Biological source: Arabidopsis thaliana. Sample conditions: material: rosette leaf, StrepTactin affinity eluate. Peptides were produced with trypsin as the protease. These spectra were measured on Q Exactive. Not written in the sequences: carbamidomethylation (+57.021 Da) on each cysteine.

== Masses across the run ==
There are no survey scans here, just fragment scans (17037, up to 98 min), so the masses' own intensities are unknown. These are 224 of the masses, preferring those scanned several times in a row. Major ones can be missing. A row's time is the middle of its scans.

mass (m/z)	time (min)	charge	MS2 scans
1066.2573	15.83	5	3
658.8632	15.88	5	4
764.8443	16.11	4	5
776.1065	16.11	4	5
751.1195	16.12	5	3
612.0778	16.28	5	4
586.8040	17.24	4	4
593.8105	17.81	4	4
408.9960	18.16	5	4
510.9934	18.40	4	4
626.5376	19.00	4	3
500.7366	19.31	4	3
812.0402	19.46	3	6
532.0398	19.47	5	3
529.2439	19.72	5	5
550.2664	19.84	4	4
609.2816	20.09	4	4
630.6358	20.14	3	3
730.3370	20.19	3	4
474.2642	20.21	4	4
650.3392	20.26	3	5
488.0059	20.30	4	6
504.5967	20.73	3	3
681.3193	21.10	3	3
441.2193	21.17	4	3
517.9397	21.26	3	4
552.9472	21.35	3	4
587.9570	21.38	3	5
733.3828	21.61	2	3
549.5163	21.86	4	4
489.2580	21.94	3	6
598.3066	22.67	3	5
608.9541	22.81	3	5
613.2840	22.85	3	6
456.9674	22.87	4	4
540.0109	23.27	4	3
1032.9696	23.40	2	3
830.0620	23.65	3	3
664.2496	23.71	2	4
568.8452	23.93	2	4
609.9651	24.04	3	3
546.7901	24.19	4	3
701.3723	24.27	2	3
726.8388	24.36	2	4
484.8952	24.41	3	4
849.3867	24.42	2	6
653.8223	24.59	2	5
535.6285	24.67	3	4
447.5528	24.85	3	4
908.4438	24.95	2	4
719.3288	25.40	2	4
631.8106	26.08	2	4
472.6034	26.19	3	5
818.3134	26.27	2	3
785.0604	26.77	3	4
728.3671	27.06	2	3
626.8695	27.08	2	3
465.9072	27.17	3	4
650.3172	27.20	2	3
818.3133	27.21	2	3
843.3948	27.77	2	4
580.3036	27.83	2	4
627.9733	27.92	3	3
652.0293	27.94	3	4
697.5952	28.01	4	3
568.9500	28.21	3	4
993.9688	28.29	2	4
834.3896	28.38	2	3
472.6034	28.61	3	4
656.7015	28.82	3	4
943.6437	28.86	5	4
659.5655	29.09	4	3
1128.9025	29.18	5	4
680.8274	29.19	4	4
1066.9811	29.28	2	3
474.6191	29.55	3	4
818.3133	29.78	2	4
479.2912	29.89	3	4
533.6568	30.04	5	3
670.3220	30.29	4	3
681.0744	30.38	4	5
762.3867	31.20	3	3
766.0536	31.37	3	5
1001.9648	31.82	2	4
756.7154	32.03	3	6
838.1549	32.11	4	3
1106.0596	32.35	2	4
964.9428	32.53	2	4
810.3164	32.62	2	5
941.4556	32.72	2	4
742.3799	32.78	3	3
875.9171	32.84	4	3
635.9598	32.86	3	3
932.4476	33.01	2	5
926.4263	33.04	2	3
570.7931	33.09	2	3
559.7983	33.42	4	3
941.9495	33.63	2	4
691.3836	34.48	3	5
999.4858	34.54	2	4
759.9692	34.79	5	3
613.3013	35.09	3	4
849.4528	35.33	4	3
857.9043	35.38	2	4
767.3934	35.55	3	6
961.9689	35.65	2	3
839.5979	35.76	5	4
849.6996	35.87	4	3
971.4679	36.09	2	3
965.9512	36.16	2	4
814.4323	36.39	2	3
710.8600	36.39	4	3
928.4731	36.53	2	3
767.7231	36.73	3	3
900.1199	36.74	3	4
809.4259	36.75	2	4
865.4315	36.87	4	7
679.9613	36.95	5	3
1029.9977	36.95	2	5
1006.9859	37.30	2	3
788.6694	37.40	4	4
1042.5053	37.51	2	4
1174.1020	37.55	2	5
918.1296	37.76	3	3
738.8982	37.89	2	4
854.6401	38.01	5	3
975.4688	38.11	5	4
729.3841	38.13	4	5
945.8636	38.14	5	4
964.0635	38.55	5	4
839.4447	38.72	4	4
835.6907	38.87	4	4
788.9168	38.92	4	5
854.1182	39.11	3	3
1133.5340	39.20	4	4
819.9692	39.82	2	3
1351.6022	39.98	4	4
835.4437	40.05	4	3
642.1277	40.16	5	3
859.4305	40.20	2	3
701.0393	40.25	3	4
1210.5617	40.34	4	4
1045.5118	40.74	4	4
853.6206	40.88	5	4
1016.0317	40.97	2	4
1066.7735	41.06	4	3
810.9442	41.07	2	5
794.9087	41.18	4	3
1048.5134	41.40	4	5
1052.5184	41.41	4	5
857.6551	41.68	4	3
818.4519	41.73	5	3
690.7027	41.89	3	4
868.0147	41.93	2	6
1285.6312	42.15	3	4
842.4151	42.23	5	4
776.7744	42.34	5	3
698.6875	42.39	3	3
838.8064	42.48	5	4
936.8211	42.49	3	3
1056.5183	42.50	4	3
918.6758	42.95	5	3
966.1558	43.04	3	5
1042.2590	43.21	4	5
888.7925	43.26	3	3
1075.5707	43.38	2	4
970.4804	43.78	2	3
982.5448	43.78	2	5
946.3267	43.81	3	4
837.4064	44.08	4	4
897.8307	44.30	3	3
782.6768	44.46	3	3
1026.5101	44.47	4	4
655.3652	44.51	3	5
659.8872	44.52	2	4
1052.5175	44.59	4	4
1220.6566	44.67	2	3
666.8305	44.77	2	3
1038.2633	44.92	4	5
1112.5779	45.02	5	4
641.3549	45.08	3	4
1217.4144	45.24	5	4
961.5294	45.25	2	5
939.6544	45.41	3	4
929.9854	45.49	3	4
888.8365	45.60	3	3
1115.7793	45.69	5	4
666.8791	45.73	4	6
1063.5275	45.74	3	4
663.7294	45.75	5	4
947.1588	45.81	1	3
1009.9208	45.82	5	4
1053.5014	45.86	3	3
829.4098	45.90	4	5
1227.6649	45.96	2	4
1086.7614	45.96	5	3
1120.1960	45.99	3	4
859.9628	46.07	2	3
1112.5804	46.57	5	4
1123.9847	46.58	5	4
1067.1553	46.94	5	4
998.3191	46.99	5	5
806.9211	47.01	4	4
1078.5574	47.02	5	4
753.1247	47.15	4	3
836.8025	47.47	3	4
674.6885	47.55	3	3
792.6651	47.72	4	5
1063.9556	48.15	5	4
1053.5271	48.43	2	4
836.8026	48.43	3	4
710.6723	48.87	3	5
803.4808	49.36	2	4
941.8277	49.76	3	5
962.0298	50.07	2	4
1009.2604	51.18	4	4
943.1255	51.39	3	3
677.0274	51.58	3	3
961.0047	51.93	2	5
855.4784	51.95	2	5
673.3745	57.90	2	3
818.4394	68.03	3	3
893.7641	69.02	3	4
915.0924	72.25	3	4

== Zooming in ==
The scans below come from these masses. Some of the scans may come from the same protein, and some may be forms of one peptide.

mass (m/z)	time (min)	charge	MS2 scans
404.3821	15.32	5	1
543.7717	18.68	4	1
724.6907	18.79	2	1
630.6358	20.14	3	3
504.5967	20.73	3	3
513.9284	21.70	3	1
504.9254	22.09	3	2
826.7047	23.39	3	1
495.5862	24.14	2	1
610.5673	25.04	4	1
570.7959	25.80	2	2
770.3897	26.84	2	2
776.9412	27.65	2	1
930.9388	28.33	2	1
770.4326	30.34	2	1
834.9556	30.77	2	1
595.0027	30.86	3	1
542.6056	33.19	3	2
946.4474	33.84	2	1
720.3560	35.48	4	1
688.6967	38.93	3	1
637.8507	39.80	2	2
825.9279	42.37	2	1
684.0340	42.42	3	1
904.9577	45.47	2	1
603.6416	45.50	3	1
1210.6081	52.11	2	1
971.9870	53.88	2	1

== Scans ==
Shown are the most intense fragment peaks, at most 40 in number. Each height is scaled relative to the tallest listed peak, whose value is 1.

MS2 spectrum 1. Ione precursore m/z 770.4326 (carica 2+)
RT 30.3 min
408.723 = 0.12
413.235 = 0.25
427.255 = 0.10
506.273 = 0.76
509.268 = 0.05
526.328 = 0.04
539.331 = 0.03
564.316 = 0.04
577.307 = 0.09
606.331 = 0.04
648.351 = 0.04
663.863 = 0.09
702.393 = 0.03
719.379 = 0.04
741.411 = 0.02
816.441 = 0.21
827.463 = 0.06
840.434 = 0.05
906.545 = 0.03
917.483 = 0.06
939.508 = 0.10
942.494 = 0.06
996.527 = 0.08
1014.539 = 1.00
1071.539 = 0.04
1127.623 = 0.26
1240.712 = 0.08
Candidate: EAVILPTPAAAPPHVG 99%
Protein: Vicilin-like seed storage protein At2g28490 (At2g28490, Q9SK09)
Labelled peaks: y5 506.273; y6 +A 577.307; y7 +A 648.351; y8 +A 719.379; y9 +P 816.441; y9²⁺ 408.723; y10 +T 917.483; y11 +P 1014.539; y12 +L 1127.623; y12²⁺ 564.316; y13 +I 1240.712; b4 413.235; b5 +L 526.328; y11-H2O 996.527

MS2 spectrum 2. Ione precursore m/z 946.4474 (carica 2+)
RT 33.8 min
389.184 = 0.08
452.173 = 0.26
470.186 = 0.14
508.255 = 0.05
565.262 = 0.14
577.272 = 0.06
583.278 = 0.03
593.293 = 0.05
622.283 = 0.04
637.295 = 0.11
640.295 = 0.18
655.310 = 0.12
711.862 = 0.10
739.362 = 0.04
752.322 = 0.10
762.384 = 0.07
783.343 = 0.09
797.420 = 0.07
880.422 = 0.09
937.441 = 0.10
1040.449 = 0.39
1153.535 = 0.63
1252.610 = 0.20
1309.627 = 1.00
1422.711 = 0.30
Candidate: (pyro)-QGEATLGVICKDEFGER 99%
Protein: Vicilin-like seed storage protein At2g28490 (At2g28490, Q9SK09)
Labelled peaks: y4 508.255; y5 +E 637.295; y6 +D 752.322; y7 +K 880.422; y8 +C 1040.449; y9 +I 1153.535; y9²⁺ 577.272; y10 +V 1252.610; y11 +G 1309.627; y11²⁺ 655.310; y12 +L 1422.711; y12²⁺ 711.862; y13²⁺ +T 762.384; b5 470.186; b6 +L 583.278; b7 +G 640.295; b8 +V 739.362; b5-H2O 452.173; b6-H2O 565.262; b7-H2O 622.283; precursor-H2O²⁺ 937.441

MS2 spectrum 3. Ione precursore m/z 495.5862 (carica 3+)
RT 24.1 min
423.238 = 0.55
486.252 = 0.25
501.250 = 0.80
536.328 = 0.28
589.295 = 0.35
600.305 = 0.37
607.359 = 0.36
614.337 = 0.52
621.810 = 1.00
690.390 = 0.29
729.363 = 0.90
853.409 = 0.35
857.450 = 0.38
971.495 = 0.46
Candidate: EIGDVNKDIYYR 99%
Protein: Inactive beta-amylase 4, chloroplastic (BAM4, Q9FM68)
Labelled peaks: y3 +YYR 501.250; y4 +I 614.337; y5 +D 729.363; y6 +K 857.450; y7 +N 971.495; y7²⁺ 486.252; y10²⁺ +GDV 621.810; b8-H2O 853.409

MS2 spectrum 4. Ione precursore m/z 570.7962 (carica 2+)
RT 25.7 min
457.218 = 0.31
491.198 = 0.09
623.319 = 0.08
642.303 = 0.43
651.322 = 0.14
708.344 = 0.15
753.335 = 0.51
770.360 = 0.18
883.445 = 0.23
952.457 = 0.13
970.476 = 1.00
Candidate: AVSLQGQHGPF 99%
Protein: 2S seed storage protein 3 (AT2S3, P15459) (or a close relative)
Labelled peaks: y4 457.218; y6 +GQ 642.303; y7 +Q 770.360; y8 +L 883.445; y9 +S 970.476; y7-NH3 753.335; y9-H2O 952.457

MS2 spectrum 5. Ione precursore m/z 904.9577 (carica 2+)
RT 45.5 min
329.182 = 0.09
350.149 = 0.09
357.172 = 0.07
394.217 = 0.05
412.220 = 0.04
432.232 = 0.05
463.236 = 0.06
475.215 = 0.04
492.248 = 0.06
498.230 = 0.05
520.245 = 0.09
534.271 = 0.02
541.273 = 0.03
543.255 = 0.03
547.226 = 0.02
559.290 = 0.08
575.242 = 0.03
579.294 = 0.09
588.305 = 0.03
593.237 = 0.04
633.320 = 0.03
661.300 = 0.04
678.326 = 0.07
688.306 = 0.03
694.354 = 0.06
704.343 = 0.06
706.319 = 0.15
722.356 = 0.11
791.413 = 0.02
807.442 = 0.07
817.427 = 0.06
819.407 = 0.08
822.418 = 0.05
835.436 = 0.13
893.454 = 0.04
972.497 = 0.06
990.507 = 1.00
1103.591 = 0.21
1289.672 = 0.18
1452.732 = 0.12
Candidate: AGDIYWIPAGSVFYLH 99%
Protein: Vicilin-like seed storage protein At2g28490 (At2g28490, Q9SK09)
Labelled peaks: y4 579.294; y7 +GSV 822.418; y8 +A 893.454; y9 +P 990.507; y10 +I 1103.591; y11 +W 1289.672; y12 +Y 1452.732; b5 520.245; b6 +W 706.319; b7 +I 819.407; y9-H2O 972.497; b6-H2O 688.306; a5 492.248; a6 678.326; a7 791.413; YW internal 350.149; PAGSV internal 412.220; IYW internal 463.236; PAGSVF internal 559.290

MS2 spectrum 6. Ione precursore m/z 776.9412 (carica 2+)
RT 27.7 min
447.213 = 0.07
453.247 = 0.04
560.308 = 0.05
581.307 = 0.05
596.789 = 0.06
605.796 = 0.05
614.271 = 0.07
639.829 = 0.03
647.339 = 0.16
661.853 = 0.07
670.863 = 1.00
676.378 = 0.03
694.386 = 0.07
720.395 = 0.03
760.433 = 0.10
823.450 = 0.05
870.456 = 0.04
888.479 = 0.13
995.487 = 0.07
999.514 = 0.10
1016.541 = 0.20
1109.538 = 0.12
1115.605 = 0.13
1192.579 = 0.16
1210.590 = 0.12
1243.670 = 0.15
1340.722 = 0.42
Candidate: IVPGAVQQISLGNEK 99%
Protein: Serine carboxypeptidase-like 19 (SCPL19, Q8VZU3)
Labelled peaks: y4 447.213; y5 +L 560.308; y6 +S 647.339; y7 +I 760.433; y8 +Q 888.479; y9 +Q 1016.541; y10 +V 1115.605; y12 +GA 1243.670; y13 +P 1340.722; y13²⁺ 670.863; y14²⁺ +V 720.395; y8-H2O 870.456; y9-NH3 999.514; y13-H2O²⁺ 661.853; PGAVQ internal 453.247; PGAVQQ internal 581.307

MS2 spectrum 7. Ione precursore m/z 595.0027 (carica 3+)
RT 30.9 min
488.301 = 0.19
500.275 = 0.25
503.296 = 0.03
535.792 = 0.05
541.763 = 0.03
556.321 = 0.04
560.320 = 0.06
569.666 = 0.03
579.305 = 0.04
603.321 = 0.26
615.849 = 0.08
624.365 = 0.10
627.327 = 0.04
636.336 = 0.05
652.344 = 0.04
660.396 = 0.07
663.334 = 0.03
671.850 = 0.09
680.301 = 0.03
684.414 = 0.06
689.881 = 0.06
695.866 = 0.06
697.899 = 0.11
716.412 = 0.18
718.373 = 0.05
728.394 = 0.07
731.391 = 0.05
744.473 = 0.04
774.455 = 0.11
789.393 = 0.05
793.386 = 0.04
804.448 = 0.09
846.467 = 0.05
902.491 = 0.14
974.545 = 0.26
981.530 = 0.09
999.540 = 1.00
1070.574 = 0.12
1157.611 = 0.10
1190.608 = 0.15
Candidate: TIILANSAPWIN(deam)GKQR 99%
Protein: At4g22010 (SKS4, O65449)
Labelled peaks: y4 488.301; y5 +N(deam) 603.321; y6 +I 716.412; y7 +W 902.491; y8 +P 999.540; y8²⁺ 500.275; y9 +A 1070.574; y9²⁺ 535.792; y10 +S 1157.611; y10²⁺ 579.305; y11²⁺ +N 636.336; y12²⁺ +A 671.850; y13²⁺ +L 728.394; y11-H2O²⁺ 627.327; y12-NH3²⁺ 663.334

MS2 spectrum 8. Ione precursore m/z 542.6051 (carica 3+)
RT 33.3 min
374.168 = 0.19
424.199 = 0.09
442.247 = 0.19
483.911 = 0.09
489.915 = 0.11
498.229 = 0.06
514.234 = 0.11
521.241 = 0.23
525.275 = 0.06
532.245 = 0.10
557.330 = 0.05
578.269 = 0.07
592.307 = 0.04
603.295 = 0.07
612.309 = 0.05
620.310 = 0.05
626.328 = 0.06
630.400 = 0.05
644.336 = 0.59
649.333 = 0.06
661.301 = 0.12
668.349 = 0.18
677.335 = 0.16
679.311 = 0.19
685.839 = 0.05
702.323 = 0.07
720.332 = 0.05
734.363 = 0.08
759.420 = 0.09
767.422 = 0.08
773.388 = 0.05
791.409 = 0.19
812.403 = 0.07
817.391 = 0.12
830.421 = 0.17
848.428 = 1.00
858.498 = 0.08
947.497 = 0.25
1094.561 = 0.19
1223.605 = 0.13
Candidate: TGPFEFVGFTTSAHK 99%
Protein: Vicilin-like seed storage protein At2g28490 (At2g28490, Q9SK09)
Labelled peaks: y4 442.247; y6 +TT 644.336; y7 +F 791.409; y8 +G 848.428; y9 +V 947.497; y10 +F 1094.561; y11 +E 1223.605; y11²⁺ 612.309; y12²⁺ +F 685.839; y13²⁺ +P 734.363; y13³⁺ 489.915; b5 532.245; b6 +F 679.311; y5-H2O 525.275; y6-H2O 626.328; y7-H2O 773.388; y8-H2O 830.421; y11-H2O²⁺ 603.295; y12-NH3²⁺ 677.335; b5-H2O 514.234; b6-H2O 661.301; b8-H2O 817.391; PFEF internal 521.241; PFEFV internal 620.310

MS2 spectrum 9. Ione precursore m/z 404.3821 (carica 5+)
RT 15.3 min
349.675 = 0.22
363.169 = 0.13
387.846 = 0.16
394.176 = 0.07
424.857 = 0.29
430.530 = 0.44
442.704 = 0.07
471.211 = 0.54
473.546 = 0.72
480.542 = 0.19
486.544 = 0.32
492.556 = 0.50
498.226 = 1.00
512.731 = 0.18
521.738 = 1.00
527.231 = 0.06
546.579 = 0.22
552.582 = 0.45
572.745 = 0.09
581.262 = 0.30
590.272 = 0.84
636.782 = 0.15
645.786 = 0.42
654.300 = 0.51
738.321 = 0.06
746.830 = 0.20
Candidate: AQYYGQQHTGGEHDRDR 90%
Protein: Oleosin 18.5 kDa (At4g25140, P29525)
Labelled peaks: y5²⁺ 349.675; y7²⁺ +GE 442.704; y8²⁺ +G 471.211; y9²⁺ +T 521.738; y10²⁺ +H 590.272; y11²⁺ +Q 654.300; y13²⁺ +GQ 746.830; y13³⁺ 498.226; y14³⁺ +Y 552.582; b3 +AQY 363.169; b13³⁺ 486.544; y9-H2O²⁺ 512.731; y10-H2O²⁺ 581.262; y11-NH3²⁺ 645.786; y13-NH3²⁺ 738.321

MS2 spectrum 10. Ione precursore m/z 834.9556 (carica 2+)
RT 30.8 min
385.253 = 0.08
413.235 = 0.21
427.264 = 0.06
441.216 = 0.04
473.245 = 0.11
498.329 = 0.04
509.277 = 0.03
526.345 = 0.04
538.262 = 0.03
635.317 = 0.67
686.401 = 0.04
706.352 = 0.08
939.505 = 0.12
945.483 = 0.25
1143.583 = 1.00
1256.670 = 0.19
Relative to scan 1, this peptide measures about 129.05 Da heavier. Shifted by that mass, divided by the ion's charge: that scan's y5 to 635.317 (y6 here), y6 to 706.352 (y7 here), y9 to 945.483 (y10 here), y9²⁺ to 473.245 (y10²⁺ here), y11 to 1143.583 (y12 here).
Candidate: EAVILPTPAAAPPHVGE 90%
Protein: Vicilin-like seed storage protein At2g28490 (At2g28490, Q9SK09)
Labelled peaks: y4 441.216; y5 +P 538.262; y6 +P 635.317; y7 +A 706.352; y10 +PAA 945.483; y10²⁺ 473.245; y12 +PT 1143.583; y13 +L 1256.670; PTPAAA internal 509.277

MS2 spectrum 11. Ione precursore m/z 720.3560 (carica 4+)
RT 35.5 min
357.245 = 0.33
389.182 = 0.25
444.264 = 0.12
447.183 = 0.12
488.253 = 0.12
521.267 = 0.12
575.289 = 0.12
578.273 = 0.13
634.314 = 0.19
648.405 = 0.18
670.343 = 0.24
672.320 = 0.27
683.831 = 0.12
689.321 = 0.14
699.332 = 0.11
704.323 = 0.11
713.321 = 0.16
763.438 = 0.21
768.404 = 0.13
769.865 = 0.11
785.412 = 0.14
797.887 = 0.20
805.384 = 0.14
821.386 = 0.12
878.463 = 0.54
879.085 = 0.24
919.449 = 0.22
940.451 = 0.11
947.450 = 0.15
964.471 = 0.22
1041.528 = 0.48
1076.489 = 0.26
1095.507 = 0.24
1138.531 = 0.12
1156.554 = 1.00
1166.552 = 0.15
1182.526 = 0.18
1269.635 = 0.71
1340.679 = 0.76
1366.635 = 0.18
Candidate: DKPSFDNKYGWSIALDYDDYKPLK 99%
Protein: Vicilin-like seed storage protein At2g28490 (At2g28490, Q9SK09)
Labelled peaks: y3 +PLK 357.245; y5 +YK 648.405; y6 +D 763.438; y7 +D 878.463; y8 +Y 1041.528; y8²⁺ 521.267; y9 +D 1156.554; y10 +L 1269.635; y11 +A 1340.679; y22³⁺ 879.085; b5 575.289; b9 1095.507; b12²⁺ +GWS 713.321; b13²⁺ +I 769.865; b14²⁺ +A 805.384; b16²⁺ +LD 919.449; b23²⁺ 1366.635; y9-H2O 1138.531; b12-H2O²⁺ 704.323; PSFD internal 447.183; PSFDNK internal 689.321

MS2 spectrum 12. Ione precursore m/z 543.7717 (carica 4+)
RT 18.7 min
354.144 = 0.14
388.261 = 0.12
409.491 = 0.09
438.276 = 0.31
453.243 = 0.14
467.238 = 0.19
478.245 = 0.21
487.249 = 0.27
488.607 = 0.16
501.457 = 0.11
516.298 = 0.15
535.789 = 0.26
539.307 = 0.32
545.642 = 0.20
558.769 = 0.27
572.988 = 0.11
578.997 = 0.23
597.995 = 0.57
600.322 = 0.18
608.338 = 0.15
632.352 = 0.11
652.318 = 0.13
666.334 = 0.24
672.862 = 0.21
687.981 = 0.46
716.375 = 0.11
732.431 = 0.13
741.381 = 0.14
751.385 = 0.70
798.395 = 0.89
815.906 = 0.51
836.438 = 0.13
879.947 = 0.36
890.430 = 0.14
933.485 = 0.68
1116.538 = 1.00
Candidate: AVENGAEAVSKPEDKEWGQK 90%
Protein: non-specific serine/threonine protein kinase (AT9943_LOCUS602, A0A7G2DRX0)
Labelled peaks: y7 890.430; y9 +PE 1116.538; y9²⁺ 558.769; y11²⁺ +SK 666.334; y13²⁺ +AV 751.385; y14²⁺ +E 815.906; y16²⁺ +GA 879.947

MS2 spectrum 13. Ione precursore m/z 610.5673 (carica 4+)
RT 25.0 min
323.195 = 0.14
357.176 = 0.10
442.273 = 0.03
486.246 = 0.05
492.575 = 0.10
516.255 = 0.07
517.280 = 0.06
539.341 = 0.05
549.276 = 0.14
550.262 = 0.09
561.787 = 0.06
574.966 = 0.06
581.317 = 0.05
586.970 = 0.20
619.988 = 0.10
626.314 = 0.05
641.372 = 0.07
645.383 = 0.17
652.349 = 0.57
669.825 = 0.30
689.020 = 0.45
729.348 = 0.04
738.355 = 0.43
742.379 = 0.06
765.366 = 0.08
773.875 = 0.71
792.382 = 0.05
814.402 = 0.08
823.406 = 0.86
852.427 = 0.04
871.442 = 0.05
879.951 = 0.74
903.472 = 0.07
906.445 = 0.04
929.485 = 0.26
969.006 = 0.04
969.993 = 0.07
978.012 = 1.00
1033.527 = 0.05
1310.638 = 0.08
Candidate: LNEQPVIVAHSENTFDGSGIRR 99%
Protein: EF-hand domain-containing protein (AXX17_At4g44130, A0A178V2T0)
Labelled peaks: y6 645.383; y6²⁺ 323.195; y10²⁺ 561.787; y11²⁺ +E 626.314; y12²⁺ +S 669.825; y13²⁺ +H 738.355; y13³⁺ 492.575; y14²⁺ +A 773.875; y14³⁺ 516.255; y15²⁺ +V 823.406; y15³⁺ 549.276; y16²⁺ +I 879.951; y16³⁺ 586.970; y17²⁺ +V 929.485; y17³⁺ 619.988; y18²⁺ +P 978.012; y18³⁺ 652.349; b3 +LNE 357.176; y13-H2O²⁺ 729.348; y14-NH3²⁺ 765.366; y15-H2O²⁺ 814.402; y16-NH3²⁺ 871.442; y18-H2O²⁺ 969.006; y19-NH3²⁺ 1033.527

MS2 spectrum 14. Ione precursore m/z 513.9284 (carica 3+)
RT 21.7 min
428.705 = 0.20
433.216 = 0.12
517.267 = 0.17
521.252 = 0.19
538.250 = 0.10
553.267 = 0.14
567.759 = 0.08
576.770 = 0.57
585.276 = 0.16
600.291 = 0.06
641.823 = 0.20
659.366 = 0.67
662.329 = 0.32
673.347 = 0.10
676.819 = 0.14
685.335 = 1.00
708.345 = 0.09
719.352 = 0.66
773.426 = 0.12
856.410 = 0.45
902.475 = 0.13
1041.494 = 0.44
Candidate: AVSLQGQHGPFQS(fo)R 85%; none of these 15%
Protein: 2S seed storage protein 3 (AT2S3, P15459) (or a close relative)
Labelled peaks: y5 662.329; y6 +G 719.352; y7 +H 856.410; y7²⁺ 428.705; y9 +GQ 1041.494; y9²⁺ 521.252; y10²⁺ +Q 585.276; y11²⁺ +L 641.823; y12²⁺ +S 685.335; y10-NH3²⁺ 576.770; y12-NH3²⁺ 676.819; b11-NH3²⁺ 553.267

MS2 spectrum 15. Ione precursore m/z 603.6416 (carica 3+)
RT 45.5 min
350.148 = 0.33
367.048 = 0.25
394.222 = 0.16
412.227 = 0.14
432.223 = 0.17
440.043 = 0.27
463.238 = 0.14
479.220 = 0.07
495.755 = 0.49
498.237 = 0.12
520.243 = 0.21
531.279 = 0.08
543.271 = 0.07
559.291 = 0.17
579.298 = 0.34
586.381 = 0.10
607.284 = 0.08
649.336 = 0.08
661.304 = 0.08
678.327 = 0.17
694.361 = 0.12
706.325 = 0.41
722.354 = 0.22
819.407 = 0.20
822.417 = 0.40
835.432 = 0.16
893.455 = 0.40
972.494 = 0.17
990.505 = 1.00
Same neutral mass as scan 5, in a different charge state and at about the same time. Recurring here: scan 5's b5, b6, b7, y4, y7, y8 and y9.
Candidate: AGDIYWIPAGSVFYLH 90%
Protein: Vicilin-like seed storage protein At2g28490 (At2g28490, Q9SK09)
Labelled peaks: y3 +YLH 432.223; y4 +F 579.298; y7 +GSV 822.417; y8 +A 893.455; y9 +P 990.505; y9²⁺ 495.755; b5 520.243; b6 +W 706.325; b7 +I 819.407; y9-H2O 972.494; a6 678.327; YW internal 350.148; IYW internal 463.238; PAGSVF internal 559.291

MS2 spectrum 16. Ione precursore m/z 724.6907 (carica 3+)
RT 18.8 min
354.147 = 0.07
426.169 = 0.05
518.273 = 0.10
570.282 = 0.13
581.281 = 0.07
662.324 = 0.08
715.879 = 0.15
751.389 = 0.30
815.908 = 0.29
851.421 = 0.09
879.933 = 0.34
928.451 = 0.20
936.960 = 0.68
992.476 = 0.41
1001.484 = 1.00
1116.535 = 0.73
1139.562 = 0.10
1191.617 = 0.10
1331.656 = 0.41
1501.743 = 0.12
Same neutral mass as scan 12, at another charge and at about the same time. The peaks in common include scan 12's y9, y13²⁺, y14²⁺ and y16²⁺.
Candidate: AVENGAEAVSKPEDKEWGQK 99%
Protein: non-specific serine/threonine protein kinase (AT9943_LOCUS602, A0A7G2DRX0)
Labelled peaks: y4 518.273; y9 1116.535; y11 +SK 1331.656; y12²⁺ +V 715.879; y13 +A 1501.743; y13²⁺ 751.389; y14²⁺ +E 815.908; y15²⁺ +A 851.421; y16²⁺ +G 879.933; y17²⁺ +N 936.960; y18²⁺ +E 1001.484; b10 928.451; y18-H2O²⁺ 992.476

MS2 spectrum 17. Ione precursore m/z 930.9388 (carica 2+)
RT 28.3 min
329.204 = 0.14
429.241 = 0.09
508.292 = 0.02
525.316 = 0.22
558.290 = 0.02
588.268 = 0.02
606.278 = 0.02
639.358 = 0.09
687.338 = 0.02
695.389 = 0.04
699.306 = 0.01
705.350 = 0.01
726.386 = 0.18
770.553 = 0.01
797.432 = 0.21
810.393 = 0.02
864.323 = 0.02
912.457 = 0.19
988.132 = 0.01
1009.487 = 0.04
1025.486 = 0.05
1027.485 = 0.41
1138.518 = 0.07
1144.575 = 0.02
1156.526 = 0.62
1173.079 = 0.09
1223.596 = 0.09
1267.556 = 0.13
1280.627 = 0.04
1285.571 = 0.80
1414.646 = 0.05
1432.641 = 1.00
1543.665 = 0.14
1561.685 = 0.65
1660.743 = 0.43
Candidate: TVVEFEEDDASNPVGPR 99%
Protein: 2S seed storage protein 3 (AT2S3, P15459)
Labelled peaks: y5 525.316; y6 +N 639.358; y7 +S 726.386; y8 +A 797.432; y9 +D 912.457; y10 +D 1027.485; y11 +E 1156.526; y12 +E 1285.571; y13 +F 1432.641; y14 +E 1561.685; y15 +V 1660.743; b4 429.241; b6 +FE 705.350; y5-NH3 508.292; y11-H2O 1138.518; y12-H2O 1267.556; y14-H2O 1543.665; b5-H2O 558.290; b6-H2O 687.338

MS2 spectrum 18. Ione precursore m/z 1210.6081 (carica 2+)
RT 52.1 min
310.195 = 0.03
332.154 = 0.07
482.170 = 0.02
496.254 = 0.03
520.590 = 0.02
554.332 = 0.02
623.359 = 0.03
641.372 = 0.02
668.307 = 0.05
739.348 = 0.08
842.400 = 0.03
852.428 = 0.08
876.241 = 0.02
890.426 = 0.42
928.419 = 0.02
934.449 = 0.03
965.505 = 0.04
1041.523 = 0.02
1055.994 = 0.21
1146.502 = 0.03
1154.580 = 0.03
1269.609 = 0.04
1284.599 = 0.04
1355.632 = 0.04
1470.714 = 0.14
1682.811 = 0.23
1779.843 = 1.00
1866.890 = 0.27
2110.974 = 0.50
Candidate: IPVPFSPPDGDFWLLAGDWYK 99%
Protein: At4g22010 (SKS4, O65449)
Labelled peaks: y3 +WYK 496.254; y5 +GD 668.307; y6 +A 739.348; y7 +L 852.428; y8 +L 965.505; y12 1470.714; y14 +PD 1682.811; y15 +P 1779.843; y15²⁺ 890.426; y16 +S 1866.890; y18 +PF 2110.974; y18²⁺ 1055.994; b5 554.332; b6 +S 641.372; b12 1269.609; b6-H2O 623.359

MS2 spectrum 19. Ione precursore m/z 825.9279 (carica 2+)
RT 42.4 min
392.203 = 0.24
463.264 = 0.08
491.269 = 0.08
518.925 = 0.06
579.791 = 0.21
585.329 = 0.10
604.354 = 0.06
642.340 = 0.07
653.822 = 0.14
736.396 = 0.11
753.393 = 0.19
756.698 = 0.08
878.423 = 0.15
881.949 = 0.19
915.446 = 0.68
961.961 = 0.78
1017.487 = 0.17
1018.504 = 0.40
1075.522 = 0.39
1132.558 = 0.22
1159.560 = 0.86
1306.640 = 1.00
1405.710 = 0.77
Candidate: DKLLDGSGEPFFVLN 90%
Protein: Mannose-1-phosphate guanylyltransferase 1 (CYT1, O22287)
Labelled peaks: y6 736.396; b5 585.329; b6 +G 642.340; b9 +SGE 915.446; b11 +PF 1159.560; b12 +F 1306.640; b12²⁺ 653.822; b13 +V 1405.710; PFFV internal 491.269; PFFVL internal 604.354

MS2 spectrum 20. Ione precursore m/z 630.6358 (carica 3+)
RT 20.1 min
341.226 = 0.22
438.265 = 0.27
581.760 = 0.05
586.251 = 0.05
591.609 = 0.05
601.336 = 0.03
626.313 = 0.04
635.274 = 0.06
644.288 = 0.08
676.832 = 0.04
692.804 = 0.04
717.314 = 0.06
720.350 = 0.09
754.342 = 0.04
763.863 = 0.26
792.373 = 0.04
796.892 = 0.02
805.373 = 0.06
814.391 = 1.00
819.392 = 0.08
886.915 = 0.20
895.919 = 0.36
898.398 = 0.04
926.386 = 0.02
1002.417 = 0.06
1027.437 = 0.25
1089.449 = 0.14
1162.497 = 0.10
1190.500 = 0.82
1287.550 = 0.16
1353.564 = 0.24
Candidate: VYTSSTSYRDEYPPPK 99%
Protein: At4g22010 (SKS4, O65449)
Labelled peaks: y3 +PPK 341.226; y4 +P 438.265; y5 +Y 601.336; y10²⁺ 626.313; y11²⁺ +T 676.832; y12²⁺ +S 720.350; y13²⁺ +S 763.863; y14²⁺ +T 814.391; y15²⁺ +Y 895.919; y14-H2O²⁺ 805.373; y15-H2O²⁺ 886.915

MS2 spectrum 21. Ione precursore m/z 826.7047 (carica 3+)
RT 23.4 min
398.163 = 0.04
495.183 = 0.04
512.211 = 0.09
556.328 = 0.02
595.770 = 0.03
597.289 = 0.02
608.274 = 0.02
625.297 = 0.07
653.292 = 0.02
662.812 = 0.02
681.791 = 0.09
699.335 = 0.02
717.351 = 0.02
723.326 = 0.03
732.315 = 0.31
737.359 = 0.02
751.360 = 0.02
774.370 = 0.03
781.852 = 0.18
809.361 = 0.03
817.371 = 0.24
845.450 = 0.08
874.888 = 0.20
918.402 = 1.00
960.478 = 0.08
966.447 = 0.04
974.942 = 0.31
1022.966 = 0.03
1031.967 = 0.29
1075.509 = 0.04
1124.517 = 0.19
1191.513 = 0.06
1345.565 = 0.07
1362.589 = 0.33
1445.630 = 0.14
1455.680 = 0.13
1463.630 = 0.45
Candidate: ETGQNISDAVTGDDDDGRIQEDK 99%
Protein: AT3g15280/K7L4_8 (At3g15280, Q9LDN8)
Labelled peaks: y7 845.450; y8 +D 960.478; y9 +D 1075.509; y10²⁺ +D 595.770; y11²⁺ +D 653.292; y12 +G 1362.589; y12²⁺ 681.791; y13 +T 1463.630; y13²⁺ 732.315; y14²⁺ +V 781.852; y15²⁺ +A 817.371; y16²⁺ +D 874.888; y17²⁺ +S 918.402; y18²⁺ +I 974.942; y19²⁺ +N 1031.967; y21²⁺ +GQ 1124.517; y12-NH3 1345.565; y13-H2O 1445.630; y19-H2O²⁺ 1022.966; b4-H2O 398.163; b5-H2O 512.211; b6-H2O 625.297

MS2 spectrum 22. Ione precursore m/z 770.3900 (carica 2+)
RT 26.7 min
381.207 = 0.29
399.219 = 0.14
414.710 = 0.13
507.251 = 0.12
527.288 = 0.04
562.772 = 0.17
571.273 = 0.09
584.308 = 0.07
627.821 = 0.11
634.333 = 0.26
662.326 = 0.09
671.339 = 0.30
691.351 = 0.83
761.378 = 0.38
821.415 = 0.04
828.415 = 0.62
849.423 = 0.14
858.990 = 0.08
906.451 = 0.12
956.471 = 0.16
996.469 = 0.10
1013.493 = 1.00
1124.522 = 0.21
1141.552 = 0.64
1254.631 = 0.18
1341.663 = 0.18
Candidate: (fo)-AVSLQGQHGPFQSR 85%; none of these 15%
Protein: 2S seed storage protein 3 (AT2S3, P15459) (or a close relative)
Labelled peaks: y5 634.333; y6 +G 691.351; y7 +H 828.415; y7²⁺ 414.710; y8 +Q 956.471; y9 +G 1013.493; y9²⁺ 507.251; y10 +Q 1141.552; y10²⁺ 571.273; y11 +L 1254.631; y11²⁺ 627.821; y12 +S 1341.663; y12²⁺ 671.339; b4 399.219; b5 +Q 527.288; b6 +G 584.308; b8 +QH 849.423; b9 +G 906.451; y9-NH3 996.469; y10-NH3 1124.522; y10-NH3²⁺ 562.772; y12-H2O²⁺ 662.326; precursor-H2O²⁺ 761.378

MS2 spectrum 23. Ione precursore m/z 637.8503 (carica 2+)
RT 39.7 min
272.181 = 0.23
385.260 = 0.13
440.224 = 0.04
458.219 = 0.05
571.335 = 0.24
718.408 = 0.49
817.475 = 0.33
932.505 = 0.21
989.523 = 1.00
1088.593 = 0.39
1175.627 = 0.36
Candidate: VSVGDVFWIPR 99%
Protein: Vicilin-like seed storage protein At2g28490 (At2g28490, Q9SK09)
Labelled peaks: y3 +IPR 385.260; y4 +W 571.335; y5 +F 718.408; y6 +V 817.475; y7 +D 932.505; y8 +G 989.523; y9 +V 1088.593; y10 +S 1175.627; b5 458.219

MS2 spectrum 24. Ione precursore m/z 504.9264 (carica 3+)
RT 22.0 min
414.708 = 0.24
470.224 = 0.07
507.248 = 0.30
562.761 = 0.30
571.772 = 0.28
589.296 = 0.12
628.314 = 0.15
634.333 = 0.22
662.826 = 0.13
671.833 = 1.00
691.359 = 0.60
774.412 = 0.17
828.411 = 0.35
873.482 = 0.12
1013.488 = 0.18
Relative to scan 14, the neutral mass is about 27.01 Da lighter. Shifted by that mass, divided by the ion's charge: that scan's y10²⁺ to 571.772, y11²⁺ to 628.314, y12²⁺ to 671.833.
Candidate: AVSLQ(deam)GQHGPFQSR 98%
Protein: 2S seed storage protein 3 (AT2S3, P15459) (or a close relative)
Labelled peaks: y5 634.333; y6 +G 691.359; y7 +H 828.411; y7²⁺ 414.708; y9 +GQ 1013.488; y9²⁺ 507.248; y10²⁺ +Q(deam) 571.772; y11²⁺ +L 628.314; y12²⁺ +S 671.833; y8-NH3²⁺ 470.224; y10-H2O²⁺ 562.761; y12-H2O²⁺ 662.826

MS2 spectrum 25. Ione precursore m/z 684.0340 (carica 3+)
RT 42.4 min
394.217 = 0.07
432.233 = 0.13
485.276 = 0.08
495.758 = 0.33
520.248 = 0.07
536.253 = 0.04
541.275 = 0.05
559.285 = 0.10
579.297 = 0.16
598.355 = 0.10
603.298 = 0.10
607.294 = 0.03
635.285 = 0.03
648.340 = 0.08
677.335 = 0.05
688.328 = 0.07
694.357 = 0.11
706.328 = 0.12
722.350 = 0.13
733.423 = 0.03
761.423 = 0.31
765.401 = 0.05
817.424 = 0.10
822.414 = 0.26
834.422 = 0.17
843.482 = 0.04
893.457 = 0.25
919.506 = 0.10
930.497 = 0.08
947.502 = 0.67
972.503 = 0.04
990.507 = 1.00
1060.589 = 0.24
Relative to scan 15, this peptide measures about 241.18 Da heavier. Recurring here: scan 15's y4, y7, y8, y9 and y9²⁺. Moved by the same mass: scan 15's b5 to 761.423 (b7 here), b6 to 947.502 (b8 here), b7 to 1060.589 (b9 here).
Candidate: LKAGDIYWIPAGSVFYLH 99%
Protein: Vicilin-like seed storage protein At2g28490 (At2g28490, Q9SK09)
Labelled peaks: y4 579.297; y6 +SV 765.401; y7 +G 822.414; y8 +A 893.457; y9 +P 990.507; y9²⁺ 495.758; b5 485.276; b6 +I 598.355; b7 +Y 761.423; b8 +W 947.502; b9 +I 1060.589; y9-H2O 972.503; a7 733.423; a8 919.506

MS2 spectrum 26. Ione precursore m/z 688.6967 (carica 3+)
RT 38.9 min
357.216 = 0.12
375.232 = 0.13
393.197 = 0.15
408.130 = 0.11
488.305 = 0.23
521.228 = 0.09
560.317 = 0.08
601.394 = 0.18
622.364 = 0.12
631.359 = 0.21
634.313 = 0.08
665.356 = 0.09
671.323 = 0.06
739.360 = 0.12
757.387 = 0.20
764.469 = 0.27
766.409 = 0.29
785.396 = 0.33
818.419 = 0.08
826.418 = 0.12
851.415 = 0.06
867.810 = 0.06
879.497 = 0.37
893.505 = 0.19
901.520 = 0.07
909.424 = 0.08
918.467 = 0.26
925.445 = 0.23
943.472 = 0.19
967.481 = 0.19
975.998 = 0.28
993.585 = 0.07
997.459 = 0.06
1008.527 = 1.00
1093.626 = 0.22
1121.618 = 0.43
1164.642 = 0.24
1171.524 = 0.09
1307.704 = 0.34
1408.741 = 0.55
Candidate: LNNADKTWIDEYLLEVK 99%
Protein: Ribonuclease III domain-containing protein RNC1, chloroplastic (RNC1, Q9SZV0)
Labelled peaks: y4 488.305; y5 +L 601.394; y6 +Y 764.469; y7 +E 893.505; y8 +D 1008.527; y9 +I 1121.618; y10 +W 1307.704; y11 +T 1408.741; y16²⁺ 975.998; b7 757.387; b8 +W 943.472; y3-H2O 357.216; y16-NH3²⁺ 967.481; b7-H2O 739.360; b8-H2O 925.445; IDEY internal 521.228

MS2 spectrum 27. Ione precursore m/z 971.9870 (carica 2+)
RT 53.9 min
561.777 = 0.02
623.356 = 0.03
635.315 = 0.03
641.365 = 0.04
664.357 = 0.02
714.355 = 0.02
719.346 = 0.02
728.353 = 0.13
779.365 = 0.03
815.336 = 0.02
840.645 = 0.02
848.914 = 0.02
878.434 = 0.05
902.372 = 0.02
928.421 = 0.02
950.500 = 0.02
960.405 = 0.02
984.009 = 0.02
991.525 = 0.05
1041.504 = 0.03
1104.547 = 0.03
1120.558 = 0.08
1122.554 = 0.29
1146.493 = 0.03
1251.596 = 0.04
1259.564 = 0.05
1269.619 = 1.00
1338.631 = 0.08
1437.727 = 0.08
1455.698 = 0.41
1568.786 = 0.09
Candidate: IPVPFSPPDGDFWLLAGD 90%
Protein: At4g22010 (SKS4, O65449)
Labelled peaks: b6 641.365; b9 +PPD 950.500; b11 +GD 1122.554; b12 +F 1269.619; b13 +W 1455.698; b14 +L 1568.786; b6-H2O 623.356; b11-H2O 1104.547

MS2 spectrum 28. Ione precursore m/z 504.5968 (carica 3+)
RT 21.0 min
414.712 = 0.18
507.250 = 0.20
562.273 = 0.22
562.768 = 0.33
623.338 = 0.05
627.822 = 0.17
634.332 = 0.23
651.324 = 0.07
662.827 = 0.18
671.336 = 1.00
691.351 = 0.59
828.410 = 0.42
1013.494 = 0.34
Compared with scan 24, the neutral mass is about 0.99 Da lighter. Shared peaks include that scan's y5, y6, y7, y7²⁺, y9 and y9²⁺. Shifted by that mass, divided by the ion's charge: scan 24's y11²⁺ to 627.822, y12²⁺ to 671.336.
Candidate: AVSLQGQHGPFQSR 90%
Protein: 2S seed storage protein 3 (AT2S3, P15459) (or a close relative)
Labelled peaks: y5 634.332; y6 +G 691.351; y7 +H 828.410; y7²⁺ 414.712; y9 +GQ 1013.494; y9²⁺ 507.250; y11²⁺ +LQ 627.822; y12²⁺ +S 671.336; y10-H2O²⁺ 562.273; y10-NH3²⁺ 562.768; y12-NH3²⁺ 662.827

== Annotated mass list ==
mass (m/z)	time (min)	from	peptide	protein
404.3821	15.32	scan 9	AQYYGQQHTGGEHDRDR	At4g25140
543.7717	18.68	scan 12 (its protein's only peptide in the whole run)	AVENGAEAVSKPEDKEWGQK	non-specific serine/threonine protein kinase (A0A7G2DRX0) (rests on one peptide)
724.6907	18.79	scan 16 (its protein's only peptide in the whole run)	AVENGAEAVSKPEDKEWGQK	non-specific serine/threonine protein kinase (A0A7G2DRX0) (rests on one peptide)
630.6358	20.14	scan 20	VYTSSTSYRDEYPPPK	SKS4
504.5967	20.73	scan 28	AVSLQGQHGPFQSR	AT2S3 (or a close relative)
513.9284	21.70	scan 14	AVSLQGQHGPFQS(fo)R	AT2S3 (or a close relative)
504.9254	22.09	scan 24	AVSLQ(deam)GQHGPFQSR	AT2S3 (or a close relative)
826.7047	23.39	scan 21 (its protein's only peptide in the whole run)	ETGQNISDAVTGDDDDGRIQEDK	AT3g15280/K7L4_8 (Q9LDN8) (rests on one peptide)
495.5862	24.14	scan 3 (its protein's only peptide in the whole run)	EIGDVNKDIYYR	BAM4 (rests on one peptide)
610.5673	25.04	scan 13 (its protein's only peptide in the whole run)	LNEQPVIVAHSENTFDGSGIRR	EF-hand domain-containing protein (A0A178V2T0) (rests on one peptide)
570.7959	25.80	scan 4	AVSLQGQHGPF	AT2S3 (or a close relative)
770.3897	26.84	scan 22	(fo)-AVSLQGQHGPFQSR	AT2S3 (or a close relative)
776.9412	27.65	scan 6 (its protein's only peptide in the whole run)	IVPGAVQQISLGNEK	SCPL19 (rests on one peptide)
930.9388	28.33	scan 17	TVVEFEEDDASNPVGPR	AT2S3
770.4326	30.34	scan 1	EAVILPTPAAAPPHVG	At2g28490
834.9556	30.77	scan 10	EAVILPTPAAAPPHVGE	At2g28490
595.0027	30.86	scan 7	TIILANSAPWIN(deam)GKQR	SKS4
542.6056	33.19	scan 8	TGPFEFVGFTTSAHK	At2g28490
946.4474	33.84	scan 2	(pyro)-QGEATLGVICKDEFGER	At2g28490
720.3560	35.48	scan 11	DKPSFDNKYGWSIALDYDDYKPLK	At2g28490
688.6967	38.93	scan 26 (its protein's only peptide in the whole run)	LNNADKTWIDEYLLEVK	RNC1 (rests on one peptide)
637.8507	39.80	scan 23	VSVGDVFWIPR	At2g28490
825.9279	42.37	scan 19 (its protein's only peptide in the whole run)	DKLLDGSGEPFFVLN	CYT1 (rests on one peptide)
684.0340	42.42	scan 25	LKAGDIYWIPAGSVFYLH	At2g28490
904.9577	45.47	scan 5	AGDIYWIPAGSVFYLH	At2g28490
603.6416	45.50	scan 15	AGDIYWIPAGSVFYLH	At2g28490
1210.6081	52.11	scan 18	IPVPFSPPDGDFWLLAGDWYK	SKS4
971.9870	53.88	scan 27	IPVPFSPPDGDFWLLAGD	SKS4

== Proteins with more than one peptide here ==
- Scans 1, 2, 5, 8, 10, 11, 15, 23 and 25: 8 peptides of Vicilin-like seed storage protein At2g28490 (At2g28490, Q9SK09). These scans cover residues 145-161, 163-180, 336-359, 412-422, 433-447 and 488-504 of its 511 residues.
- Scans 4, 14, 17, 22, 24 and 28: 3 peptides of 2S seed storage protein 3 (AT2S3, P15459). These scans cover residues 26-42 and 117-130 of its 164 residues. 2 of the peptides could also come from a close relative.
- Scans 7, 18, 20 and 27: 4 peptides of At4g22010 (SKS4, O65449). These scans cover residues 148-168, 348-363 and 510-525 of its 541 residues.